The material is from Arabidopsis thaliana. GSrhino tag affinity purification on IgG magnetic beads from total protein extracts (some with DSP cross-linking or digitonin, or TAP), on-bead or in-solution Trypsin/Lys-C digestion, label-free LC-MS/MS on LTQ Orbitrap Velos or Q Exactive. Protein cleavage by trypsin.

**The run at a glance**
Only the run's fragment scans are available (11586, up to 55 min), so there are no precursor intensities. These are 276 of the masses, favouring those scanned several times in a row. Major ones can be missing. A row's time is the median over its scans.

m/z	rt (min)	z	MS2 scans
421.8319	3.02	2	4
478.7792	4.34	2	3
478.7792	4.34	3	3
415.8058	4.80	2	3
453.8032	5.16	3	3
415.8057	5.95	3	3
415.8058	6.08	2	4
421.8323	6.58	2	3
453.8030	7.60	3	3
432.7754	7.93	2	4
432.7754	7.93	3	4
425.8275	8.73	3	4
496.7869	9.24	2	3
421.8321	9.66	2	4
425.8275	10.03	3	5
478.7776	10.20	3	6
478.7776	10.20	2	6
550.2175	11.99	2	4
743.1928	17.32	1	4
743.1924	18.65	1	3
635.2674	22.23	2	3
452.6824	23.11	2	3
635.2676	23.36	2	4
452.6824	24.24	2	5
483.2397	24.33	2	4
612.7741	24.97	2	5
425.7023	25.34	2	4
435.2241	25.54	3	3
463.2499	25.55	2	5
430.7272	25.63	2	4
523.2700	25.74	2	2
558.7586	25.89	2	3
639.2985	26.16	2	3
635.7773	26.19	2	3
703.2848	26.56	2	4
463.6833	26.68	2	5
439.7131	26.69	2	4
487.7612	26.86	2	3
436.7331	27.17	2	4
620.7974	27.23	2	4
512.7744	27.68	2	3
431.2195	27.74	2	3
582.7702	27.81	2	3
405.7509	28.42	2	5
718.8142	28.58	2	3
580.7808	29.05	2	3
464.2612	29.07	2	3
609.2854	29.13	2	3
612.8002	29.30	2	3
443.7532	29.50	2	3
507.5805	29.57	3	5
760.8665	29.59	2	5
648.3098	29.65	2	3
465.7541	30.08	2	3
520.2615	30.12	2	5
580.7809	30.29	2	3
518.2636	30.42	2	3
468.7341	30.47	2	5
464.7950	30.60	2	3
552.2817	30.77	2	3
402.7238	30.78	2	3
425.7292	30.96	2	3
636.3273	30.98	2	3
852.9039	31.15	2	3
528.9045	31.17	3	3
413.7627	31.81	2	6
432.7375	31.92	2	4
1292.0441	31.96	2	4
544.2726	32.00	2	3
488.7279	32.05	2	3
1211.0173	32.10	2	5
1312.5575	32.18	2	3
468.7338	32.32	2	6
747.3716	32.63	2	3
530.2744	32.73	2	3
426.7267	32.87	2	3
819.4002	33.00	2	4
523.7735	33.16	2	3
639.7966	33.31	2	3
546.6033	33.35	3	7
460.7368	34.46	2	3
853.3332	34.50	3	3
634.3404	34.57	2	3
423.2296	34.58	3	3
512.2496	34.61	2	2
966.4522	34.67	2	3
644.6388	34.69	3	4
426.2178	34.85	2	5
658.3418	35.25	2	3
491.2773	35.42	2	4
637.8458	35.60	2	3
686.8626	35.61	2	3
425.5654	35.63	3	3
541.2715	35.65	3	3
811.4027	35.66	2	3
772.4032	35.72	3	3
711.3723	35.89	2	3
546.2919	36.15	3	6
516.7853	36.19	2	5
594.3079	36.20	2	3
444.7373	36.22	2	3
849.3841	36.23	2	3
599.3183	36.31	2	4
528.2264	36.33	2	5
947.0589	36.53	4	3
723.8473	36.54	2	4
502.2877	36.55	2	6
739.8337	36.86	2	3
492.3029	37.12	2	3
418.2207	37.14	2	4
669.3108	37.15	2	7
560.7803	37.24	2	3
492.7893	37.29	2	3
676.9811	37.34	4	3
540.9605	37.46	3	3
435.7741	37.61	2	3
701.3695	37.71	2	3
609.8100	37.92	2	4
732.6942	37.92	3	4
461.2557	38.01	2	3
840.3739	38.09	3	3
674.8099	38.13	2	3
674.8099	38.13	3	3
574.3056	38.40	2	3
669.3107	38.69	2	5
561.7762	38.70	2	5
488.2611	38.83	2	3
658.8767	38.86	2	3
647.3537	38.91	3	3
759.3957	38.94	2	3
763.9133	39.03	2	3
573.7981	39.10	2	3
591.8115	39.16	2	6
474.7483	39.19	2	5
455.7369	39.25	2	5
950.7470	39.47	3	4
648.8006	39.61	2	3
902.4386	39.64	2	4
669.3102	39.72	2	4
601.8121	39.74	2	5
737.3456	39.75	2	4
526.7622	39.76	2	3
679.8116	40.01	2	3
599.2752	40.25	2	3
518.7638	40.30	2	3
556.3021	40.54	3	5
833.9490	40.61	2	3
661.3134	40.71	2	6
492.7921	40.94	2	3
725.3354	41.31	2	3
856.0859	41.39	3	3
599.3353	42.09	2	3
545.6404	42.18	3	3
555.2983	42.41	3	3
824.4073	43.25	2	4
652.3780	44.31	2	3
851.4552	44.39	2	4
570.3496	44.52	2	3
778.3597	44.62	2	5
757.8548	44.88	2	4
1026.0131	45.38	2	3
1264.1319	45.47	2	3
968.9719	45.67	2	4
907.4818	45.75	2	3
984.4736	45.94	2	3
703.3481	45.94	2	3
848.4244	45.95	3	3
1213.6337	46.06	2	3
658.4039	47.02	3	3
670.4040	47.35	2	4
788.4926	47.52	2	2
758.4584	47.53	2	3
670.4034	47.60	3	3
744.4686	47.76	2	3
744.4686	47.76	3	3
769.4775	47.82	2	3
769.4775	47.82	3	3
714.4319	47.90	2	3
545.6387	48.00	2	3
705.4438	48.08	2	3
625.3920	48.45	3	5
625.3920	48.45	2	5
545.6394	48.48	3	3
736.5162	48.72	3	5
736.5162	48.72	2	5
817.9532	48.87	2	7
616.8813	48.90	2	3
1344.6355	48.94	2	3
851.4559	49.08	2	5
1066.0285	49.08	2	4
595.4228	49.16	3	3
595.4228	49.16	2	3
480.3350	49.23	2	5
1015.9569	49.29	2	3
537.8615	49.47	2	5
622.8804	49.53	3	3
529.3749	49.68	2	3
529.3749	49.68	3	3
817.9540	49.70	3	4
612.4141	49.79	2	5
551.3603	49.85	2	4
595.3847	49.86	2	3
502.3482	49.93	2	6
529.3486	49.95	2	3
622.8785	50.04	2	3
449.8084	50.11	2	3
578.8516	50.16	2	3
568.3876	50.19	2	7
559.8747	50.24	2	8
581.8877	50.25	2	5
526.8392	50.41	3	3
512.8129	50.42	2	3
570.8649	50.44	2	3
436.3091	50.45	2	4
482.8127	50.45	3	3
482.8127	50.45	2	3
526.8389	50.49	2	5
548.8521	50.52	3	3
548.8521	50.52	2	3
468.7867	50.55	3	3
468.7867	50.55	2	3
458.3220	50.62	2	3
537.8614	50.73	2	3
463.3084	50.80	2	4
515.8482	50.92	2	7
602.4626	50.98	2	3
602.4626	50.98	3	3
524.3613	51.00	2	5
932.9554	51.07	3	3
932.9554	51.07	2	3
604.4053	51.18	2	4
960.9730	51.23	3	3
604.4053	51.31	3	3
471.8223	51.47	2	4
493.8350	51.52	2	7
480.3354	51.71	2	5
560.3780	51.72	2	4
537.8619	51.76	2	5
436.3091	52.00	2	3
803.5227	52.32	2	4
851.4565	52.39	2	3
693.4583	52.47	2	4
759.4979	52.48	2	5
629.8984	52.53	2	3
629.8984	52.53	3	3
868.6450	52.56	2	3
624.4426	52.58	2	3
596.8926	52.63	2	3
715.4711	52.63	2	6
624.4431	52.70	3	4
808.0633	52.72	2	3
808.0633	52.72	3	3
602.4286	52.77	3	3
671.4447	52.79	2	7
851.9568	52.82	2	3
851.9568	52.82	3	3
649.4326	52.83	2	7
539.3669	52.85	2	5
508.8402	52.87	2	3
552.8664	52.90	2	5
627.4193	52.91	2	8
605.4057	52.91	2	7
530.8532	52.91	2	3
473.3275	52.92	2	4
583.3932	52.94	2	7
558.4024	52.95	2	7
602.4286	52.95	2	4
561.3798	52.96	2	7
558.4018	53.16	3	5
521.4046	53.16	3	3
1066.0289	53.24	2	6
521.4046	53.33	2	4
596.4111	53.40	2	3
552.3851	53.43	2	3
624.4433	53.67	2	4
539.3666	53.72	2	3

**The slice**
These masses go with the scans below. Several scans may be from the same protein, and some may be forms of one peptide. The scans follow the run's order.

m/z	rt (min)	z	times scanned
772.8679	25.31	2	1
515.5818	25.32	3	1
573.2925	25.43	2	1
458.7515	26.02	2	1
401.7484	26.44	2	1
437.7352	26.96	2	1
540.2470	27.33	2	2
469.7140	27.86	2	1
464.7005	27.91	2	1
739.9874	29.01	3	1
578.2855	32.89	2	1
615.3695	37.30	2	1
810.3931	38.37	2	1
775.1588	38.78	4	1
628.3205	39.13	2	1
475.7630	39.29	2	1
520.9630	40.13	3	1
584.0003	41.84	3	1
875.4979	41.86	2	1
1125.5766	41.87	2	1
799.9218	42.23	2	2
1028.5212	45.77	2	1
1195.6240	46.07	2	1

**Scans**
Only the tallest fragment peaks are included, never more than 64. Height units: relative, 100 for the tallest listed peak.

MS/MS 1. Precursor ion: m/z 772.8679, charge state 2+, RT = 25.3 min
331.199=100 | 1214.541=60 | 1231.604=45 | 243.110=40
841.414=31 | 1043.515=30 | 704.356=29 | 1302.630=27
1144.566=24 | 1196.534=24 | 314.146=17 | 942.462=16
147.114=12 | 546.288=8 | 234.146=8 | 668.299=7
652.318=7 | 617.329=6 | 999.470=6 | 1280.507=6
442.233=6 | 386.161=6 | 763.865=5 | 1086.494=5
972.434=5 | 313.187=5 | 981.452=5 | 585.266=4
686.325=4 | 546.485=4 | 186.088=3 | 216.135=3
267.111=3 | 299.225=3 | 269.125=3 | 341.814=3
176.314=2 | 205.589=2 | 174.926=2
Shortlist:
- GGQASTTTHSASQPSK (confidence 0.99)
From: Protein TIME FOR COFFEE (TIC, Q94KE2)
Identified fragments:
147.114,y1
186.088,GQ internal
216.135,y2-H2O
234.146,y2
243.110,b3
313.187,y3-H2O
314.146,b4
331.199,y3
442.233,y4-NH3
546.288,y5
585.266,b7-H2O
617.329,y6
704.356,y7
763.865,parent-H2O 2+
841.414,y8
942.462,y9
981.452,b11-H2O
1043.515,y10
1086.494,b12
1144.566,y11
1196.534,b13-H2O
1214.541,b13
1231.604,y12
1302.630,y13

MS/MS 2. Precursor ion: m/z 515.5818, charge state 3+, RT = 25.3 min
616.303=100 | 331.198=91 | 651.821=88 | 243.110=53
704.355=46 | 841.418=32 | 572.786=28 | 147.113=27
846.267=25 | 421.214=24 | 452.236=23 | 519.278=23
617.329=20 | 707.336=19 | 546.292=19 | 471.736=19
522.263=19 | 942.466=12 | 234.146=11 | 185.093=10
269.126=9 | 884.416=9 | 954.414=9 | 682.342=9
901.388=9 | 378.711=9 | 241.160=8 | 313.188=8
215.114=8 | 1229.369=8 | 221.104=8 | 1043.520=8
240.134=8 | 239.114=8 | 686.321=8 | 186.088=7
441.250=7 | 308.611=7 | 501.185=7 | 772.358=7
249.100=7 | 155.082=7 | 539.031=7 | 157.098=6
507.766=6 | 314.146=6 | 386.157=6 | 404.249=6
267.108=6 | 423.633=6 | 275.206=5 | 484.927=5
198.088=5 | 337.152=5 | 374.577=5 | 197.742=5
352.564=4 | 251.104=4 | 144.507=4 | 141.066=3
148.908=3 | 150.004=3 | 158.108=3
Same neutral mass as scan 1, in a different charge state and at about the same time. The peaks in common include that scan's y2, y3, y5, y6, y7, y8, y9 and y10.
Shortlist:
- GGQASTTTHSASQPSK (confidence 0.99)
From: Protein TIME FOR COFFEE (TIC, Q94KE2)
Identified fragments:
147.113,y1
157.098,y3-H2O 2+
185.093,PS internal
186.088,GQ internal
215.114,a3
221.104,TH-H2O internal
234.146,y2
239.114,TH internal
243.110,b3
313.188,y3-H2O
314.146,b4
331.198,y3
421.214,y8 2+
441.250,y4-H2O
471.736,y9 2+
522.263,y10 2+
546.292,y5
572.786,y11 2+
616.303,y12 2+
617.329,y6
651.821,y13 2+
686.321,b8-H2O
704.355,y7
707.336,y14-NH3 2+
841.418,y8
942.466,y9
1043.520,y10

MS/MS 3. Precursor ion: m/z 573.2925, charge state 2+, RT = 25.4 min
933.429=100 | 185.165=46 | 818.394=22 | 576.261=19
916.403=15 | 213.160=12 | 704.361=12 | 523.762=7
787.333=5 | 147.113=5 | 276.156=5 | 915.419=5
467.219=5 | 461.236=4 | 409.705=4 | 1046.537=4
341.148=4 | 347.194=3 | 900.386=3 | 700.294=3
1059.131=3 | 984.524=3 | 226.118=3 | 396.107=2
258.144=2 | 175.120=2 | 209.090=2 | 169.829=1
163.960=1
Shortlist:
- VIDNKDNAEK (confidence 0.99)
From: T-complex protein 1 subunit beta (CCT2, Q940P8)
Identified fragments:
147.113,y1
185.165,a2
213.160,b2
258.144,y2-H2O
276.156,y2
347.194,y3
409.705,y7 2+
461.236,y4
467.219,y8 2+
523.762,y9 2+
576.261,y5
704.361,y6
818.394,y7
915.419,y8-H2O
916.403,y8-NH3
933.429,y8

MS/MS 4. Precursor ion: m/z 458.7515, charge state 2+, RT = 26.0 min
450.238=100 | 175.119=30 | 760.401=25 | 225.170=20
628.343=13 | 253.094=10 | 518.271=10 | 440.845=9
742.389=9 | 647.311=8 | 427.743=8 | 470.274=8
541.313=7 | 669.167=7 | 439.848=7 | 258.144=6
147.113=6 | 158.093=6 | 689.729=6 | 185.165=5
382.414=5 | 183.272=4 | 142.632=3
Shortlist:
- RLEAASNR (confidence 0.99)
From: At1g31870 (BUD13, Q9C6S8)
Identified fragments:
158.093,y1-NH3
175.119,y1
450.238,parent-NH3 2+
470.274,b4
518.271,y5
541.313,b5
628.343,b6
647.311,y6
742.389,b7
760.401,y7

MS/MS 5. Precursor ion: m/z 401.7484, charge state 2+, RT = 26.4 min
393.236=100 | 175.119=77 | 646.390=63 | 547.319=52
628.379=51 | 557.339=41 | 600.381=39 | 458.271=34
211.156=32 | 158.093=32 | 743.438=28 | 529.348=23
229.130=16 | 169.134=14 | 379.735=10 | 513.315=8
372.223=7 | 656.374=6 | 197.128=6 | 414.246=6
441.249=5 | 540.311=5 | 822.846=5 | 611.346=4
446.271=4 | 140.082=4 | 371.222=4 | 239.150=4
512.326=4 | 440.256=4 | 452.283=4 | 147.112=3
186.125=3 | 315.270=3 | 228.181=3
Shortlist:
- RVTTVAR (confidence 0.99)
From: Protein transport protein SEC23 G (SEC23G, Q84WI4)
Identified fragments:
158.093,y1-NH3
175.119,y1
228.181,a2
229.130,y2-NH3
239.150,b2-NH3
393.236,parent-NH3 2+
440.256,b4-H2O
441.249,b4-NH3
446.271,y4
458.271,b4
529.348,a5
540.311,b5-NH3
547.319,y5
557.339,b5
600.381,a6
611.346,b6-NH3
628.379,b6
646.390,y6

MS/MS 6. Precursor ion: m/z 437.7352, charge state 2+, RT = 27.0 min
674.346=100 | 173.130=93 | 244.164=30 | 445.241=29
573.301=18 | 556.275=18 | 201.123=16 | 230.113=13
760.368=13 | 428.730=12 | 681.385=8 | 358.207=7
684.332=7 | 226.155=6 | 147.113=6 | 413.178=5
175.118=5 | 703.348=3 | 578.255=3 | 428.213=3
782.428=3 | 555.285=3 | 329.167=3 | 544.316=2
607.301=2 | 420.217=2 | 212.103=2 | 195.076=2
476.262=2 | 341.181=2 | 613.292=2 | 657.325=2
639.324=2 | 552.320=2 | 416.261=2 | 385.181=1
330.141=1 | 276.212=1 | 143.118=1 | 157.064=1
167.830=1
Shortlist:
- SLTQSNPK (confidence 0.99)
From: Protein STABILIZED1 (STA1, Q9ZT71)
Identified fragments:
147.113,y1
173.130,a2
201.123,b2
212.103,NP internal
226.155,y2-H2O
230.113,TQ internal
244.164,y2
329.167,y6-NH3 2+
330.141,QSN internal
341.181,y3-NH3
358.207,y3
428.213,y4-NH3
428.730,parent-H2O 2+
445.241,y4
555.285,y5-H2O
556.275,y5-NH3
573.301,y5
613.292,b6-H2O
657.325,y6-NH3
674.346,y6

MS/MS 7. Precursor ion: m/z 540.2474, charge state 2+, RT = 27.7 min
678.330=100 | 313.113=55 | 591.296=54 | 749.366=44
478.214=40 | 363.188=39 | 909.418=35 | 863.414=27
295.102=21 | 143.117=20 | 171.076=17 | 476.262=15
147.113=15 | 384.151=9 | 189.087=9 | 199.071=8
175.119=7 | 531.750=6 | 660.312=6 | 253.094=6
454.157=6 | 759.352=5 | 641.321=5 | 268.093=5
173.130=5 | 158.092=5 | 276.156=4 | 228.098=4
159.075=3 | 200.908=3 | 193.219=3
Shortlist:
- ESNASLDSEK (confidence 0.99)
From: Protein TIME FOR COFFEE (TIC, Q94KE2)
Identified fragments:
147.113,y1
159.075,AS internal
189.087,a2
199.071,b2-H2O
276.156,y2
313.113,b3-H2O
363.188,y3
384.151,b4-H2O
478.214,y4
591.296,y5
660.312,y6-H2O
678.330,y6
749.366,y7
863.414,y8

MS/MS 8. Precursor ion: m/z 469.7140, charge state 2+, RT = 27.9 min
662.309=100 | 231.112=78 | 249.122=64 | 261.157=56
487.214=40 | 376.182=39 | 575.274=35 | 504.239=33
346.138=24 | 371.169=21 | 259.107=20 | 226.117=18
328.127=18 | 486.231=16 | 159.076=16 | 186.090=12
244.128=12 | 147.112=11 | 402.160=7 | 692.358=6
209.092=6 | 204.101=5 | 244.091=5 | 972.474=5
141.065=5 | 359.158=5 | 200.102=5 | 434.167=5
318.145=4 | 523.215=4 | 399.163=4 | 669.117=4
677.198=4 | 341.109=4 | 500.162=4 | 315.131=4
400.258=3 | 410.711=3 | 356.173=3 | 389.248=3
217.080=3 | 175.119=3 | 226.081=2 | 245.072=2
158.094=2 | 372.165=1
Shortlist:
- EFSAQDNK (confidence 0.99)
From: Protein EXPORTIN 1A (XPO1, Q9SMV6) (or a close relative)
Identified fragments:
141.065,SA-H2O internal
147.112,y1
159.076,SA internal
200.102,AQ internal
244.091,QD internal
244.128,y2-NH3
249.122,a2
259.107,b2-H2O
261.157,y2
315.131,AQD internal
346.138,b3-H2O
359.158,y3-NH3
376.182,y3
402.160,SAQD internal
486.231,y4-H2O
487.214,y4-NH3
504.239,y4
575.274,y5
662.309,y6

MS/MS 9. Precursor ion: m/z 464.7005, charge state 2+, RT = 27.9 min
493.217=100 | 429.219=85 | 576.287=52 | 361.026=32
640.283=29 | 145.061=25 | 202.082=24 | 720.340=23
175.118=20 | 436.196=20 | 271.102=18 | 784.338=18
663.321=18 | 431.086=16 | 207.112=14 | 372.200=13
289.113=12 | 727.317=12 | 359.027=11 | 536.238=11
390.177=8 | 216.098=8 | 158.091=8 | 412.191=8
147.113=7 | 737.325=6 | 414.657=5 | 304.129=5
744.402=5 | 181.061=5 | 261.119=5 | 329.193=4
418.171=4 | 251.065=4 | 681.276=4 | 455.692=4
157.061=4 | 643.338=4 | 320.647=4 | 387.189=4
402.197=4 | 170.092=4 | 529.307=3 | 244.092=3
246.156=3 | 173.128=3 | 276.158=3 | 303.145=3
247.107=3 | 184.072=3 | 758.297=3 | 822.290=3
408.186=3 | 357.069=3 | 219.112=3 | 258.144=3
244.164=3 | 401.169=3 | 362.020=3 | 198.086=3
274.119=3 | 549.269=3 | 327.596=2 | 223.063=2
Shortlist:
- SGGSFGGGM[Oxidation]R (confidence 0.99)
From: DEAD-box ATP-dependent RNA helicase 53, mitochondrial (RH53, Q9LUW5)
Identified fragments:
145.061,b2
158.091,y1-NH3
175.118,y1
184.072,b3-H2O
202.082,b3
261.119,a4
271.102,b4-H2O
289.113,b4
320.647,y6 2+
372.200,y4-CH4SO
418.171,b5-H2O
429.219,y5-CH4SO
436.196,y4
455.692,parent-H2O 2+
493.217,y5
576.287,y6-CH4SO
640.283,y6
663.321,y7-CH4SO
720.340,y8-CH4SO
727.317,y7
784.338,y8

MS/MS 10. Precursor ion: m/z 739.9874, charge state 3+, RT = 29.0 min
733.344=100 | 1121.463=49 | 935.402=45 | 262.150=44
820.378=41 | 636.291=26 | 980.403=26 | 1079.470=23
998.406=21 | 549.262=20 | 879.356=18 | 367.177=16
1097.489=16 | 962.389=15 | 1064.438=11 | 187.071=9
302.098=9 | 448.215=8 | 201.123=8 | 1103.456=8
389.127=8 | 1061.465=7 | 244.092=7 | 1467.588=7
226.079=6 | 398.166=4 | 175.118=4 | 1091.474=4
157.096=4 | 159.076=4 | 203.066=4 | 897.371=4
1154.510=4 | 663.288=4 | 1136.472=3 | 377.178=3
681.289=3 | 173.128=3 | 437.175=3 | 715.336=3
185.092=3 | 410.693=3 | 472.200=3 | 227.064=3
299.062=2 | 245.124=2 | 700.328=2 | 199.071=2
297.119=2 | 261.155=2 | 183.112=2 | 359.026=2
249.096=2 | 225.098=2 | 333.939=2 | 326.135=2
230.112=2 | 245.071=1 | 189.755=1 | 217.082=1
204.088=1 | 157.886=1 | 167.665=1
Shortlist:
- ENATQHSETVGEDSPSTADSR (confidence 0.99)
From: Protein TIME FOR COFFEE (TIC, Q94KE2)
Identified fragments:
157.096,VG internal
159.076,GE-CO internal
173.128,TV-CO internal
175.118,y1
183.112,TV-H2O internal
185.092,SP internal
187.071,GE internal
199.071,SE-H2O internal
201.123,TV internal
203.066,DS internal
217.082,SE internal
225.098,HS internal
226.079,b2-H2O
227.064,b2-NH3
230.112,TQ internal
244.092,b2
245.124,y2-NH3
262.150,y2
297.119,b3-H2O
302.098,GED internal
367.177,y7 2+
377.178,y3
389.127,GEDS internal
398.166,b4-H2O
410.693,y8 2+
448.215,y4
472.200,PSTAD internal
549.262,y5
636.291,y6
663.288,b6-H2O
681.289,b6
715.336,y7-H2O
733.344,y7
820.378,y8
879.356,b8-H2O
897.371,b8
935.402,y9
980.403,b9-H2O
998.406,b9
1064.438,y10
1079.470,b10-H2O
1097.489,b10
1103.456,y11-H2O
1121.463,y11
1154.510,b11
1467.588,b14-H2O

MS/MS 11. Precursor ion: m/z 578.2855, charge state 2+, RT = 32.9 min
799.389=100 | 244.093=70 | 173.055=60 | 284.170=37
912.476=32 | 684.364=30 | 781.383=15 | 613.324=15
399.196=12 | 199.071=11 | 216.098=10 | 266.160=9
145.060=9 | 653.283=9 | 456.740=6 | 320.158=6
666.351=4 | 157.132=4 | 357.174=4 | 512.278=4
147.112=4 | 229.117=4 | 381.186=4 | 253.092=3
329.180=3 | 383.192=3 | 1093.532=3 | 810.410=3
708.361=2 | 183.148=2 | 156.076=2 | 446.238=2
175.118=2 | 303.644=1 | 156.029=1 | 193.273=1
Shortlist:
- DGAIDATIDHK (confidence 0.99)
From: 26S proteasome non-ATPase regulatory subunit 3 homolog A (RPN3A, Q9LNU4) (or a close relative)
Identified fragments:
145.060,a2
147.112,y1
173.055,b2
216.098,a3
229.117,ID internal
244.093,b3
253.092,DH internal
266.160,y2-H2O
284.170,y2
329.180,a4
357.174,b4
381.186,y3-H2O
399.196,y3
456.740,y8 2+
512.278,y4
613.324,y5
666.351,y6-H2O
684.364,y6
781.383,y7-H2O
799.389,y7
912.476,y8

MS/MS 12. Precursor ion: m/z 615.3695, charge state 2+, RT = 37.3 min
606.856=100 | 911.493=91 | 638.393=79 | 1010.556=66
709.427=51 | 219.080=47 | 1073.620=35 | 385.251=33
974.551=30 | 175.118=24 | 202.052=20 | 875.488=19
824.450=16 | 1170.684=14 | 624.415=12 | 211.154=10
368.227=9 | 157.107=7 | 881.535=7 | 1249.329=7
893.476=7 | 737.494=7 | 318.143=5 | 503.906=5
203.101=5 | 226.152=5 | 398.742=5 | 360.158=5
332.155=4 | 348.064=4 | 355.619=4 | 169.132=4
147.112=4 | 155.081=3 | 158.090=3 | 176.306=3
Shortlist:
- RVVGVLLGSSSR (confidence 0.99)
From: 26S proteasome non-ATPase regulatory subunit 7 homolog A (RPN8A, O24412) (or a close relative)
Identified fragments:
157.107,y1-H2O
158.090,y1-NH3
175.118,y1
332.155,y3-NH3
606.856,parent-NH3 2+
624.415,b6
737.494,b7
875.488,y9
974.551,y10
1073.620,y11
Probably mixed in: AM[Oxidation]VSDAPGVPLR/2 at m/z 614.82, with b2 219.080, b3 318.143, y3 385.251, y6 638.393, y7 709.427, y8 824.450, y10 1010.556

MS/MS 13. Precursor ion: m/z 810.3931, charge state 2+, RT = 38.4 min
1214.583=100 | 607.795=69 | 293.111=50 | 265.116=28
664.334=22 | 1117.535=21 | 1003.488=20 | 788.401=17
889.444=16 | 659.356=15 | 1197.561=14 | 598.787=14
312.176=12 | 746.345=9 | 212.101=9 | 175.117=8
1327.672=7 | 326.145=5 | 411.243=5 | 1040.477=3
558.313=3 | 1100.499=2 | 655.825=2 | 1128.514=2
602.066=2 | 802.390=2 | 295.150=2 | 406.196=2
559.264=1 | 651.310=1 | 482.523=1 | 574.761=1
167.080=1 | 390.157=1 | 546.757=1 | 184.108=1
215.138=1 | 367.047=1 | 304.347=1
Shortlist:
- YELPNNTETFVHR (confidence 0.99)
From: DEAD-box ATP-dependent RNA helicase 53, mitochondrial (RH53, Q9LUW5) (or a close relative)
Identified fragments:
175.117,y1
184.108,PN-CO internal
212.101,PN internal
265.116,a2
293.111,b2
295.150,y2-NH3
312.176,y2
326.145,PNN internal
406.196,b3
411.243,y3
558.313,y4
559.264,y9 2+
598.787,y10-H2O 2+
607.795,y10 2+
655.825,y11-NH3 2+
659.356,y5
664.334,y11 2+
788.401,y6
889.444,y7
1003.488,y8
1100.499,y9-NH3
1117.535,y9
1197.561,y10-NH3
1214.583,y10
1327.672,y11

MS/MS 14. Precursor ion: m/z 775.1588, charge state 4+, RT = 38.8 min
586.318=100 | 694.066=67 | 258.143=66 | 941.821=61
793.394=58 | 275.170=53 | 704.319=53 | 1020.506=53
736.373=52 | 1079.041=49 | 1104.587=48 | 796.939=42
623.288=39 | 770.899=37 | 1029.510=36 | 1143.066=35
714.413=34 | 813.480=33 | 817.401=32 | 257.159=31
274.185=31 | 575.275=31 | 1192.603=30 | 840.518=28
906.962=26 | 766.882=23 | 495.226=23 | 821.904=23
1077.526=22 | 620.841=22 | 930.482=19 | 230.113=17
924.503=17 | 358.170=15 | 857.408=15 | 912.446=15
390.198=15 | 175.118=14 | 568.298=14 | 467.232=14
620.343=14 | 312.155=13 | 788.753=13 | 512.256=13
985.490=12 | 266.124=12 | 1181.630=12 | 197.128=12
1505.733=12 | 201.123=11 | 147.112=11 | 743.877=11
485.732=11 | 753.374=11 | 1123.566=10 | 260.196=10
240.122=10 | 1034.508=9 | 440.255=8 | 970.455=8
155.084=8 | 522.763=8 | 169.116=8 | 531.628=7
Shortlist:
- TQQHQLGPPGFTNVHAVSSAVQVKPVDQK (confidence 0.99)
From: Protein TIME FOR COFFEE (TIC, Q94KE2)
Identified fragments:
147.112,y1
197.128,PV internal
230.113,b2
257.159,y2-H2O
258.143,y2-NH3
266.124,QH internal
275.170,y2
312.155,PVD internal
358.170,b3
390.198,y3
467.232,a4
485.732,b9-NH3 2+
495.226,b4
522.763,b10 2+
531.628,y15 3+
586.318,y5
623.288,b5
714.413,y6
736.373,b6
753.374,b14 2+
770.899,parent-NH3 4+
793.394,b7
796.939,y15 2+
813.480,y7
821.904,b15 2+
906.962,b17 2+
924.503,y8-NH3
941.821,b27 3+
1020.506,b20-H2O 2+
1029.510,b20 2+
1079.041,b21 2+
1104.587,y21 2+
1143.066,b22 2+
1181.630,y23 2+
1192.603,b23 2+
1505.733,b14

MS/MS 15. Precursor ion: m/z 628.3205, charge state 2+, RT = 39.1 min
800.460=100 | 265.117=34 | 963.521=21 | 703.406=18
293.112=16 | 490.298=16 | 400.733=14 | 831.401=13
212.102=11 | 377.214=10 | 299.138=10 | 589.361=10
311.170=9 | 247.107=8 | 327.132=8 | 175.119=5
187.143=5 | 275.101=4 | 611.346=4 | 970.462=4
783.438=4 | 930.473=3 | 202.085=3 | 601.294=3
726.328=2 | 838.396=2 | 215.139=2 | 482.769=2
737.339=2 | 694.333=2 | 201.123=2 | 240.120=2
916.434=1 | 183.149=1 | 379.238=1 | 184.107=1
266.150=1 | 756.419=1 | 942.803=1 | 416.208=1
Shortlist:
- EYYPNVITTR (confidence 0.99)
From: Biotin synthase, mitochondrial (BIO2, P54967)
Identified fragments:
175.119,y1
184.107,PN-CO internal
187.143,IT-CO internal
212.102,PN internal
215.139,IT internal
265.117,a2
275.101,b2-H2O
293.112,b2
299.138,YY-CO internal
311.170,PNV internal
327.132,YY internal
377.214,y3
400.733,y7 2+
490.298,y4
589.361,y5
703.406,y6
783.438,y7-NH3
800.460,y7
963.521,y8

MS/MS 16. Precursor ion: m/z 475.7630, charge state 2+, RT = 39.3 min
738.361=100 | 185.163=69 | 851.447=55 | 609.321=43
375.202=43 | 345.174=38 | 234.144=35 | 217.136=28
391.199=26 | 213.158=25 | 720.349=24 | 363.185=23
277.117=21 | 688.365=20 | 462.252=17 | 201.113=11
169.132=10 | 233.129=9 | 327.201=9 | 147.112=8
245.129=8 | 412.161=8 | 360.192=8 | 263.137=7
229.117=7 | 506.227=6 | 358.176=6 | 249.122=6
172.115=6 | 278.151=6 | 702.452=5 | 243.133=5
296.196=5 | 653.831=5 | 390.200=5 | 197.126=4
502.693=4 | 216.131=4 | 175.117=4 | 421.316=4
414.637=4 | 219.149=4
Shortlist:
- VLEFVESK (confidence 0.99)
From: U4/U6 small nuclear ribonucleoprotein Prp31 homolog (PRP31, Q8RXN6)
Identified fragments:
147.112,y1
185.163,a2
213.158,b2
216.131,y2-H2O
229.117,VE internal
234.144,y2
243.133,LE internal
249.122,EF-CO internal
277.117,EF internal
345.174,y3-H2O
363.185,y3
390.200,LEF internal
462.252,y4
609.321,y5
720.349,y6-H2O
738.361,y6
851.447,y7

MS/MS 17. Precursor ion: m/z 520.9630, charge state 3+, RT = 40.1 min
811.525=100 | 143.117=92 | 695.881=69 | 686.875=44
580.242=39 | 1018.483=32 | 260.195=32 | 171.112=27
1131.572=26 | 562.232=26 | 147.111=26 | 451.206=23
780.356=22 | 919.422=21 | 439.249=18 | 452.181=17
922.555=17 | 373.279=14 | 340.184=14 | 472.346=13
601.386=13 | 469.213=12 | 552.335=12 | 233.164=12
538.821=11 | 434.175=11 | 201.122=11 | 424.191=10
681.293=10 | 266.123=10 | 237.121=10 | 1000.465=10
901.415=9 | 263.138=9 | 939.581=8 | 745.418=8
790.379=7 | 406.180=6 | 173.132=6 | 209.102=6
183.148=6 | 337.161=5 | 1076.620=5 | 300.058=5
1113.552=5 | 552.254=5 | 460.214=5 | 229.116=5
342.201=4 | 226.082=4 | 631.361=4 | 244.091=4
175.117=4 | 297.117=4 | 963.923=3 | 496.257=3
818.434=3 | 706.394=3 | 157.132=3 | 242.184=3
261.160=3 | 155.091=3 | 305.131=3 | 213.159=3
Shortlist:
- AVENAHQPIEVILK (confidence 0.99)
From: Protein STABILIZED1 (STA1, Q9ZT71)
Identified fragments:
143.117,a2
147.111,y1
171.112,b2
201.122,VE-CO internal
209.102,AH internal
213.159,VI internal
226.082,EN-H2O internal
229.116,VE internal
242.184,y2-H2O
244.091,EN internal
260.195,y2
266.123,HQ internal
337.161,AHQ internal
340.184,PIE internal
342.201,IEV internal
373.279,y3
439.249,PIEV internal
472.346,y4
538.821,y9 2+
552.335,PIEVI internal
601.386,y5
631.361,y11 2+
686.875,y12-H2O 2+
695.881,y12 2+
745.418,y13 2+
811.525,y7
922.555,y8-NH3
939.581,y8

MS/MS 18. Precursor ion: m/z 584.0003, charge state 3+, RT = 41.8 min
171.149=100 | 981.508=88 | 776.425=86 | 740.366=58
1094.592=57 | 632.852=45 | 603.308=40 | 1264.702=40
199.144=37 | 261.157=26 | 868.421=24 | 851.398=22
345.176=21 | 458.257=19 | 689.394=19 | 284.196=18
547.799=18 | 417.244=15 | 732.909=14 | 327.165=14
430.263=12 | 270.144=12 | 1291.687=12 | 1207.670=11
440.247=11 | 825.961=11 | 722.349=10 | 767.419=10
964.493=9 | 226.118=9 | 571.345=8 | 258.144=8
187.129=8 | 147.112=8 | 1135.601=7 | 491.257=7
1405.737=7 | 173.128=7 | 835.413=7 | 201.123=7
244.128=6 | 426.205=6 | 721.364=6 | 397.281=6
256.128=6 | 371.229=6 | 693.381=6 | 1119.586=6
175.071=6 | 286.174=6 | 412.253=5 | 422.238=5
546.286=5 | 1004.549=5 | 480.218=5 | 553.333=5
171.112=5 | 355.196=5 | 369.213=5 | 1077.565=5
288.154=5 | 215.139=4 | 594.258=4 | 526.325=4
Shortlist:
- VVSSLGLILQHGEGVNK (confidence 0.99)
From: Transportin-1 (TRN1, Q8H0U4)
Identified fragments:
147.112,y1
171.112,LG internal
171.149,a2
173.128,SL-CO internal
175.071,SS internal
199.144,b2
201.123,SL internal
244.128,y2-NH3
258.144,SLG internal
261.157,y2
270.144,SSL-H2O internal
284.196,LGL internal
286.174,b3
288.154,SSL internal
345.176,SSLG internal
355.196,b4-H2O
371.229,SLGL internal
397.281,LGLI internal
417.244,y4
426.205,y8-NH3 2+
491.257,y9 2+
546.286,y5
547.799,y10 2+
603.308,y6
632.852,y12 2+
689.394,y13 2+
722.349,y7-H2O
732.909,y14 2+
740.366,y7
767.419,y15-H2O 2+
776.425,y15 2+
825.961,y16 2+
851.398,y8-NH3
868.421,y8
981.508,y9
1077.565,y10-NH3
1094.592,y10
1207.670,y11
1264.702,y12

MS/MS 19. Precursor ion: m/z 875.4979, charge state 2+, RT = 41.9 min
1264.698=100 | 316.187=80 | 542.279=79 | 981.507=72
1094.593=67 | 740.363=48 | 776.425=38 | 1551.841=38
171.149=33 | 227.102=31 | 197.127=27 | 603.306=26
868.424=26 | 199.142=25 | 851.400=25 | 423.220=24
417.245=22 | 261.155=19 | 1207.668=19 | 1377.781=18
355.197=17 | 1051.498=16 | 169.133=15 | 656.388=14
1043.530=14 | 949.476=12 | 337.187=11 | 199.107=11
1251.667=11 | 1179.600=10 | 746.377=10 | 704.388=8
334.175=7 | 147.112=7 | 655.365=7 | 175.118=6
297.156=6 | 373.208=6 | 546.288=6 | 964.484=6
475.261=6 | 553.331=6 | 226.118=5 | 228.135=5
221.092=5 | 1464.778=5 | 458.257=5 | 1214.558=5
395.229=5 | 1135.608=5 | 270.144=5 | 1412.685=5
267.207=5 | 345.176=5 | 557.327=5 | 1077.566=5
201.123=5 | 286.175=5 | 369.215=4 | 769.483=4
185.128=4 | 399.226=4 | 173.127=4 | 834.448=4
The same neutral mass as scan 18, at another charge and at about the same time. The peaks in common include scan 18's y6, y7, y8, y9, y10, y11, y12 and y15 2+.
Shortlist:
- VVSSLGLILQHGEGVNK (confidence 0.99)
From: Transportin-1 (TRN1, Q8H0U4)
Identified fragments:
147.112,y1
171.149,a2
173.127,SL-CO internal
199.142,b2
201.123,SL internal
261.155,y2
286.175,b3
345.176,SSLG internal
355.197,b4-H2O
373.208,b4
417.245,y4
546.288,y5
603.306,y6
656.388,b7
740.363,y7
769.483,b8
776.425,y15 2+
851.400,y8-NH3
868.424,y8
964.484,y9-NH3
981.507,y9
1077.566,y10-NH3
1094.593,y10
1207.668,y11
1264.698,y12
1377.781,y13
1551.841,y15

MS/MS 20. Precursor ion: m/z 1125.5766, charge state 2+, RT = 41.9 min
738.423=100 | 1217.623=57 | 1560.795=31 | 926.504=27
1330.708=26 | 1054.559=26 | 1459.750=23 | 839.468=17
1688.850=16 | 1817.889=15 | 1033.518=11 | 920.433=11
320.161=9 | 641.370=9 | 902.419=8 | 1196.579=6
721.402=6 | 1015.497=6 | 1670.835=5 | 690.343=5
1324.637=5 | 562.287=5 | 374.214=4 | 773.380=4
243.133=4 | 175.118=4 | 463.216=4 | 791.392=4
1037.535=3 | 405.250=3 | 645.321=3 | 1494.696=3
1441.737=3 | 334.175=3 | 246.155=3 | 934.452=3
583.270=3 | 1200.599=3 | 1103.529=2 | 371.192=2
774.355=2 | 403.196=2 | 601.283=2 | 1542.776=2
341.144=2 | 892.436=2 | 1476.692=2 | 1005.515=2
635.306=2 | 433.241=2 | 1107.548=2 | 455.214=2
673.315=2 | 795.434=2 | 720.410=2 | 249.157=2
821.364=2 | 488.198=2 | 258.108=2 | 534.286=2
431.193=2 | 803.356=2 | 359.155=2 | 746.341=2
Shortlist:
- VGYLEQTEIYQSTPPGLQAR (confidence 0.99)
From: U4/U6 small nuclear ribonucleoprotein Prp31 homolog (PRP31, Q8RXN6)
Identified fragments:
175.118,y1
243.133,LE internal
246.155,y2
258.108,EQ internal
320.161,b3
334.175,GYL internal
341.144,EQT-H2O internal
359.155,EQT internal
371.192,LEQ internal
374.214,y3
405.250,a4
433.241,b4
463.216,GYLE internal
488.198,EQTE internal
562.287,b5
641.370,y6
673.315,b6-NH3
690.343,b6
721.402,y7-NH3
738.423,y7
773.380,b7-H2O
791.392,b7
839.468,y8
892.436,a8
902.419,b8-H2O
920.433,b8
926.504,y9
1005.515,a9
1015.497,b9-H2O
1033.518,b9
1037.535,y10-NH3
1054.559,y10
1196.579,b10
1200.599,y11-NH3
1217.623,y11
1324.637,b11
1330.708,y12
1441.737,y13-H2O
1459.750,y13
1494.696,b13-H2O
1542.776,y14-H2O
1560.795,y14
1670.835,y15-H2O
1688.850,y15
1817.889,y16

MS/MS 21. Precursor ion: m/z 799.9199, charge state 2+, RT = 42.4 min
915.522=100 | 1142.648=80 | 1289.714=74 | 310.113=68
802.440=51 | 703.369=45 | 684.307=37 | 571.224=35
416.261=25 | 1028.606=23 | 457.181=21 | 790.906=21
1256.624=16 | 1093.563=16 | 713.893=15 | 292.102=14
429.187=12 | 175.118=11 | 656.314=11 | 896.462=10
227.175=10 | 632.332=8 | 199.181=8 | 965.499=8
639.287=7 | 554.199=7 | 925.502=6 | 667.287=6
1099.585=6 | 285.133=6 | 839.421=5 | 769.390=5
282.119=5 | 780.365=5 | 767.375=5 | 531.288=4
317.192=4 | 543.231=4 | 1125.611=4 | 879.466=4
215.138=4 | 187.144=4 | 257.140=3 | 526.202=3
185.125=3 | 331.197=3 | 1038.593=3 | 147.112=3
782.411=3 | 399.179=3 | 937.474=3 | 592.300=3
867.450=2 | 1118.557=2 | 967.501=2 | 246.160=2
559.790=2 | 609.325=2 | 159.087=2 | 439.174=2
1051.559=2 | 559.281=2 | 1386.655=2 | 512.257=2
Shortlist:
- DGHFNILVATDVAAR (confidence 0.99)
From: DEAD-box ATP-dependent RNA helicase 53, mitochondrial (RH53, Q9LUW5)
Identified fragments:
175.118,y1
199.181,IL-CO internal
227.175,IL internal
257.140,HF-CO internal
282.119,a3
285.133,HF internal
292.102,b3-H2O
310.113,b3
317.192,y3
399.179,HFN internal
416.261,y4
429.187,a4
439.174,b4-H2O
457.181,b4
512.257,HFNI internal
531.288,y5
543.231,a5
554.199,b5-NH3
571.224,b5
632.332,y6
656.314,a6
667.287,b6-NH3
684.307,b6
703.369,y7
713.893,y13 2+
780.365,b7-NH3
790.906,parent-H2O 2+
802.440,y8
896.462,b8
915.522,y9
967.501,b9
1028.606,y10
1142.648,y11
1289.714,y12

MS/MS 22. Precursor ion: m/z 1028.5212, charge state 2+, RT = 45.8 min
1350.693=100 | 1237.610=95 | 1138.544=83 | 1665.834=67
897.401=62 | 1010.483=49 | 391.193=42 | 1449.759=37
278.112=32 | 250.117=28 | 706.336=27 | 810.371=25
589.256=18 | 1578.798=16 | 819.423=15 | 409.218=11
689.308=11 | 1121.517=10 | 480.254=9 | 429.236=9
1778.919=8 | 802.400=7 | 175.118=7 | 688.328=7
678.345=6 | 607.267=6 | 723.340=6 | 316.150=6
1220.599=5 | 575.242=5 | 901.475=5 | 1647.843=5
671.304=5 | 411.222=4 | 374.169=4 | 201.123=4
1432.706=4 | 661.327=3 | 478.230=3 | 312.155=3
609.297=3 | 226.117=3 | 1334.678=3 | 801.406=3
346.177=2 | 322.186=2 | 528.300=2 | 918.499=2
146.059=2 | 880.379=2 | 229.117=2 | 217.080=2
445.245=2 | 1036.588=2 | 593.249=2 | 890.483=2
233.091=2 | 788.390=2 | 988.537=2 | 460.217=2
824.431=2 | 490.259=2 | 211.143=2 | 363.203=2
Shortlist:
- NYISEVIVQLSSNEASFR (confidence 0.99)
From: Protein EXPORTIN 1A (XPO1, Q9SMV6)
Identified fragments:
175.118,y1
201.123,IS internal
217.080,SE internal
229.117,EV internal
250.117,a2
278.112,b2
316.150,SEV internal
322.186,y2
363.203,a3
374.169,b3-NH3
391.193,b3
409.218,y3
429.236,ISEV internal
460.217,b4-H2O
478.230,b4
480.254,y4
589.256,b5-H2O
607.267,b5
609.297,y5
678.345,a6
688.328,b6-H2O
689.308,b6-NH3
706.336,b6
723.340,y6
801.406,b7-H2O
802.400,b7-NH3
810.371,y7
819.423,b7
880.379,y8-NH3
897.401,y8
918.499,b8
1010.483,y9
1121.517,y10-NH3
1138.544,y10
1220.599,y11-NH3
1237.610,y11
1350.693,y12
1449.759,y13
1578.798,y14
1665.834,y15
1778.919,y16

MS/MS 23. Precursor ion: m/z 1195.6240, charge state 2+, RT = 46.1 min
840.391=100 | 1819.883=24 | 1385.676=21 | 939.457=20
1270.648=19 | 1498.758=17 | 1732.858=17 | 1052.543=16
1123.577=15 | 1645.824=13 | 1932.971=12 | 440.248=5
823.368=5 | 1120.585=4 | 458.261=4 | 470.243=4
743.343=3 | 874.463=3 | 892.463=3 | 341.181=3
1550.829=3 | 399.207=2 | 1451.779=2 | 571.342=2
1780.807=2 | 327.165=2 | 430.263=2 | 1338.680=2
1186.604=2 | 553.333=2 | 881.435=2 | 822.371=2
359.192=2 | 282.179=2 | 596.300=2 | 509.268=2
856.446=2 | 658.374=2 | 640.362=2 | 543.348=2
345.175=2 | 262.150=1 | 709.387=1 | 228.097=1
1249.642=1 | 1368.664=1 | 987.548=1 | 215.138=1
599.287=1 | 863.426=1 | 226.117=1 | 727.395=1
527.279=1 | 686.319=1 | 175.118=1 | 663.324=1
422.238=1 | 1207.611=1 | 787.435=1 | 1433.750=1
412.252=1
Shortlist:
- LTGSVLSSFLDFALVPGSEAHSR (confidence 0.99)
From: 26S proteasome non-ATPase regulatory subunit 3 homolog A (RPN3A, Q9LNU4)
Identified fragments:
175.118,y1
215.138,b2
262.150,y2
341.181,b4-H2O
345.175,TGSV internal
359.192,b4
399.207,y3
430.263,a5
440.248,b5-H2O
458.261,b5
470.243,y4
543.348,a6
553.333,b6-H2O
571.342,b6
599.287,y5
640.362,b7-H2O
658.374,b7
686.319,y6
727.395,b8-H2O
743.343,y7
823.368,y8-NH3
840.391,y8
874.463,b9-H2O
939.457,y9
987.548,b10-H2O
1052.543,y10
1120.585,b11
1123.577,y11
1186.604,parent-H2O 2+
1249.642,b12-H2O
1270.648,y12
1338.680,b13
1385.676,y13
1433.750,b14-H2O
1451.779,b14
1498.758,y14
1550.829,b15
1645.824,y15
1732.858,y16
1819.883,y17
1932.971,y18

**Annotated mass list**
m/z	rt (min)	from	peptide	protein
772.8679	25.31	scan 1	GGQASTTTHSASQPSK	TIC
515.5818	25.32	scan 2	GGQASTTTHSASQPSK	TIC
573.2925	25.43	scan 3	VIDNKDNAEK	CCT2
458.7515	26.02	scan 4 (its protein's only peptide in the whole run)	RLEAASNR	BUD13 (rests on one peptide)
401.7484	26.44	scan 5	RVTTVAR	SEC23G
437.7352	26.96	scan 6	SLTQSNPK	STA1
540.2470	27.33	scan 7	ESNASLDSEK	TIC
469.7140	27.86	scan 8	EFSAQDNK	XPO1 (or a close relative)
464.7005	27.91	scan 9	SGGSFGGGM[Oxidation]R	RH53
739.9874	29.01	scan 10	ENATQHSETVGEDSPSTADSR	TIC
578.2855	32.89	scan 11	DGAIDATIDHK	RPN3A (or a close relative)
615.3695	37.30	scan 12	RVVGVLLGSSSR	RPN8A (or a close relative)
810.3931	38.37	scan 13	YELPNNTETFVHR	RH53 (or a close relative)
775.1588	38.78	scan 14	TQQHQLGPPGFTNVHAVSSAVQVKPVDQK	TIC
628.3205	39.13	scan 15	EYYPNVITTR	BIO2
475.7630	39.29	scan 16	VLEFVESK	PRP31
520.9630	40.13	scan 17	AVENAHQPIEVILK	STA1
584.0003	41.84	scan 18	VVSSLGLILQHGEGVNK	TRN1
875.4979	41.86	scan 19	VVSSLGLILQHGEGVNK	TRN1
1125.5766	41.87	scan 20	VGYLEQTEIYQSTPPGLQAR	PRP31
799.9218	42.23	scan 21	DGHFNILVATDVAAR	RH53
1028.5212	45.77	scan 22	NYISEVIVQLSSNEASFR	XPO1
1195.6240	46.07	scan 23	LTGSVLSSFLDFALVPGSEAHSR	RPN3A

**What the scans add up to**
- Scans 1, 2, 7, 10 and 14: 4 peptides of Protein TIME FOR COFFEE (TIC, Q94KE2). These scans cover residues 441-450, 949-969, 1378-1393 and 1517-1545 of its 1550 residues.
- Scans 6 and 17: 2 peptides of Protein STABILIZED1 (STA1, Q9ZT71). These scans cover residues 378-385 and 1003-1016 of its 1029 residues.
- Scans 8 and 22: 2 peptides of Protein EXPORTIN 1A (XPO1, Q9SMV6). These scans cover residues 95-112 and 1031-1038 of its 1075 residues. 1 of the peptides could also come from a close relative.
- Scans 9, 13 and 21: 3 peptides of DEAD-box ATP-dependent RNA helicase 53, mitochondrial (RH53, Q9LUW5). These scans cover residues 396-410, 423-435 and 494-503 of its 616 residues. 1 of the peptides could also come from a close relative.
- Scans 11 and 23: 2 peptides of 26S proteasome non-ATPase regulatory subunit 3 homolog A (RPN3A, Q9LNU4). These scans cover residues 61-83 and 400-410 of its 488 residues. 1 of the peptides could also come from a close relative.
- Scans 16 and 20: 2 peptides of U4/U6 small nuclear ribonucleoprotein Prp31 homolog (PRP31, Q8RXN6). These scans cover residues 205-212 and 272-291 of its 485 residues.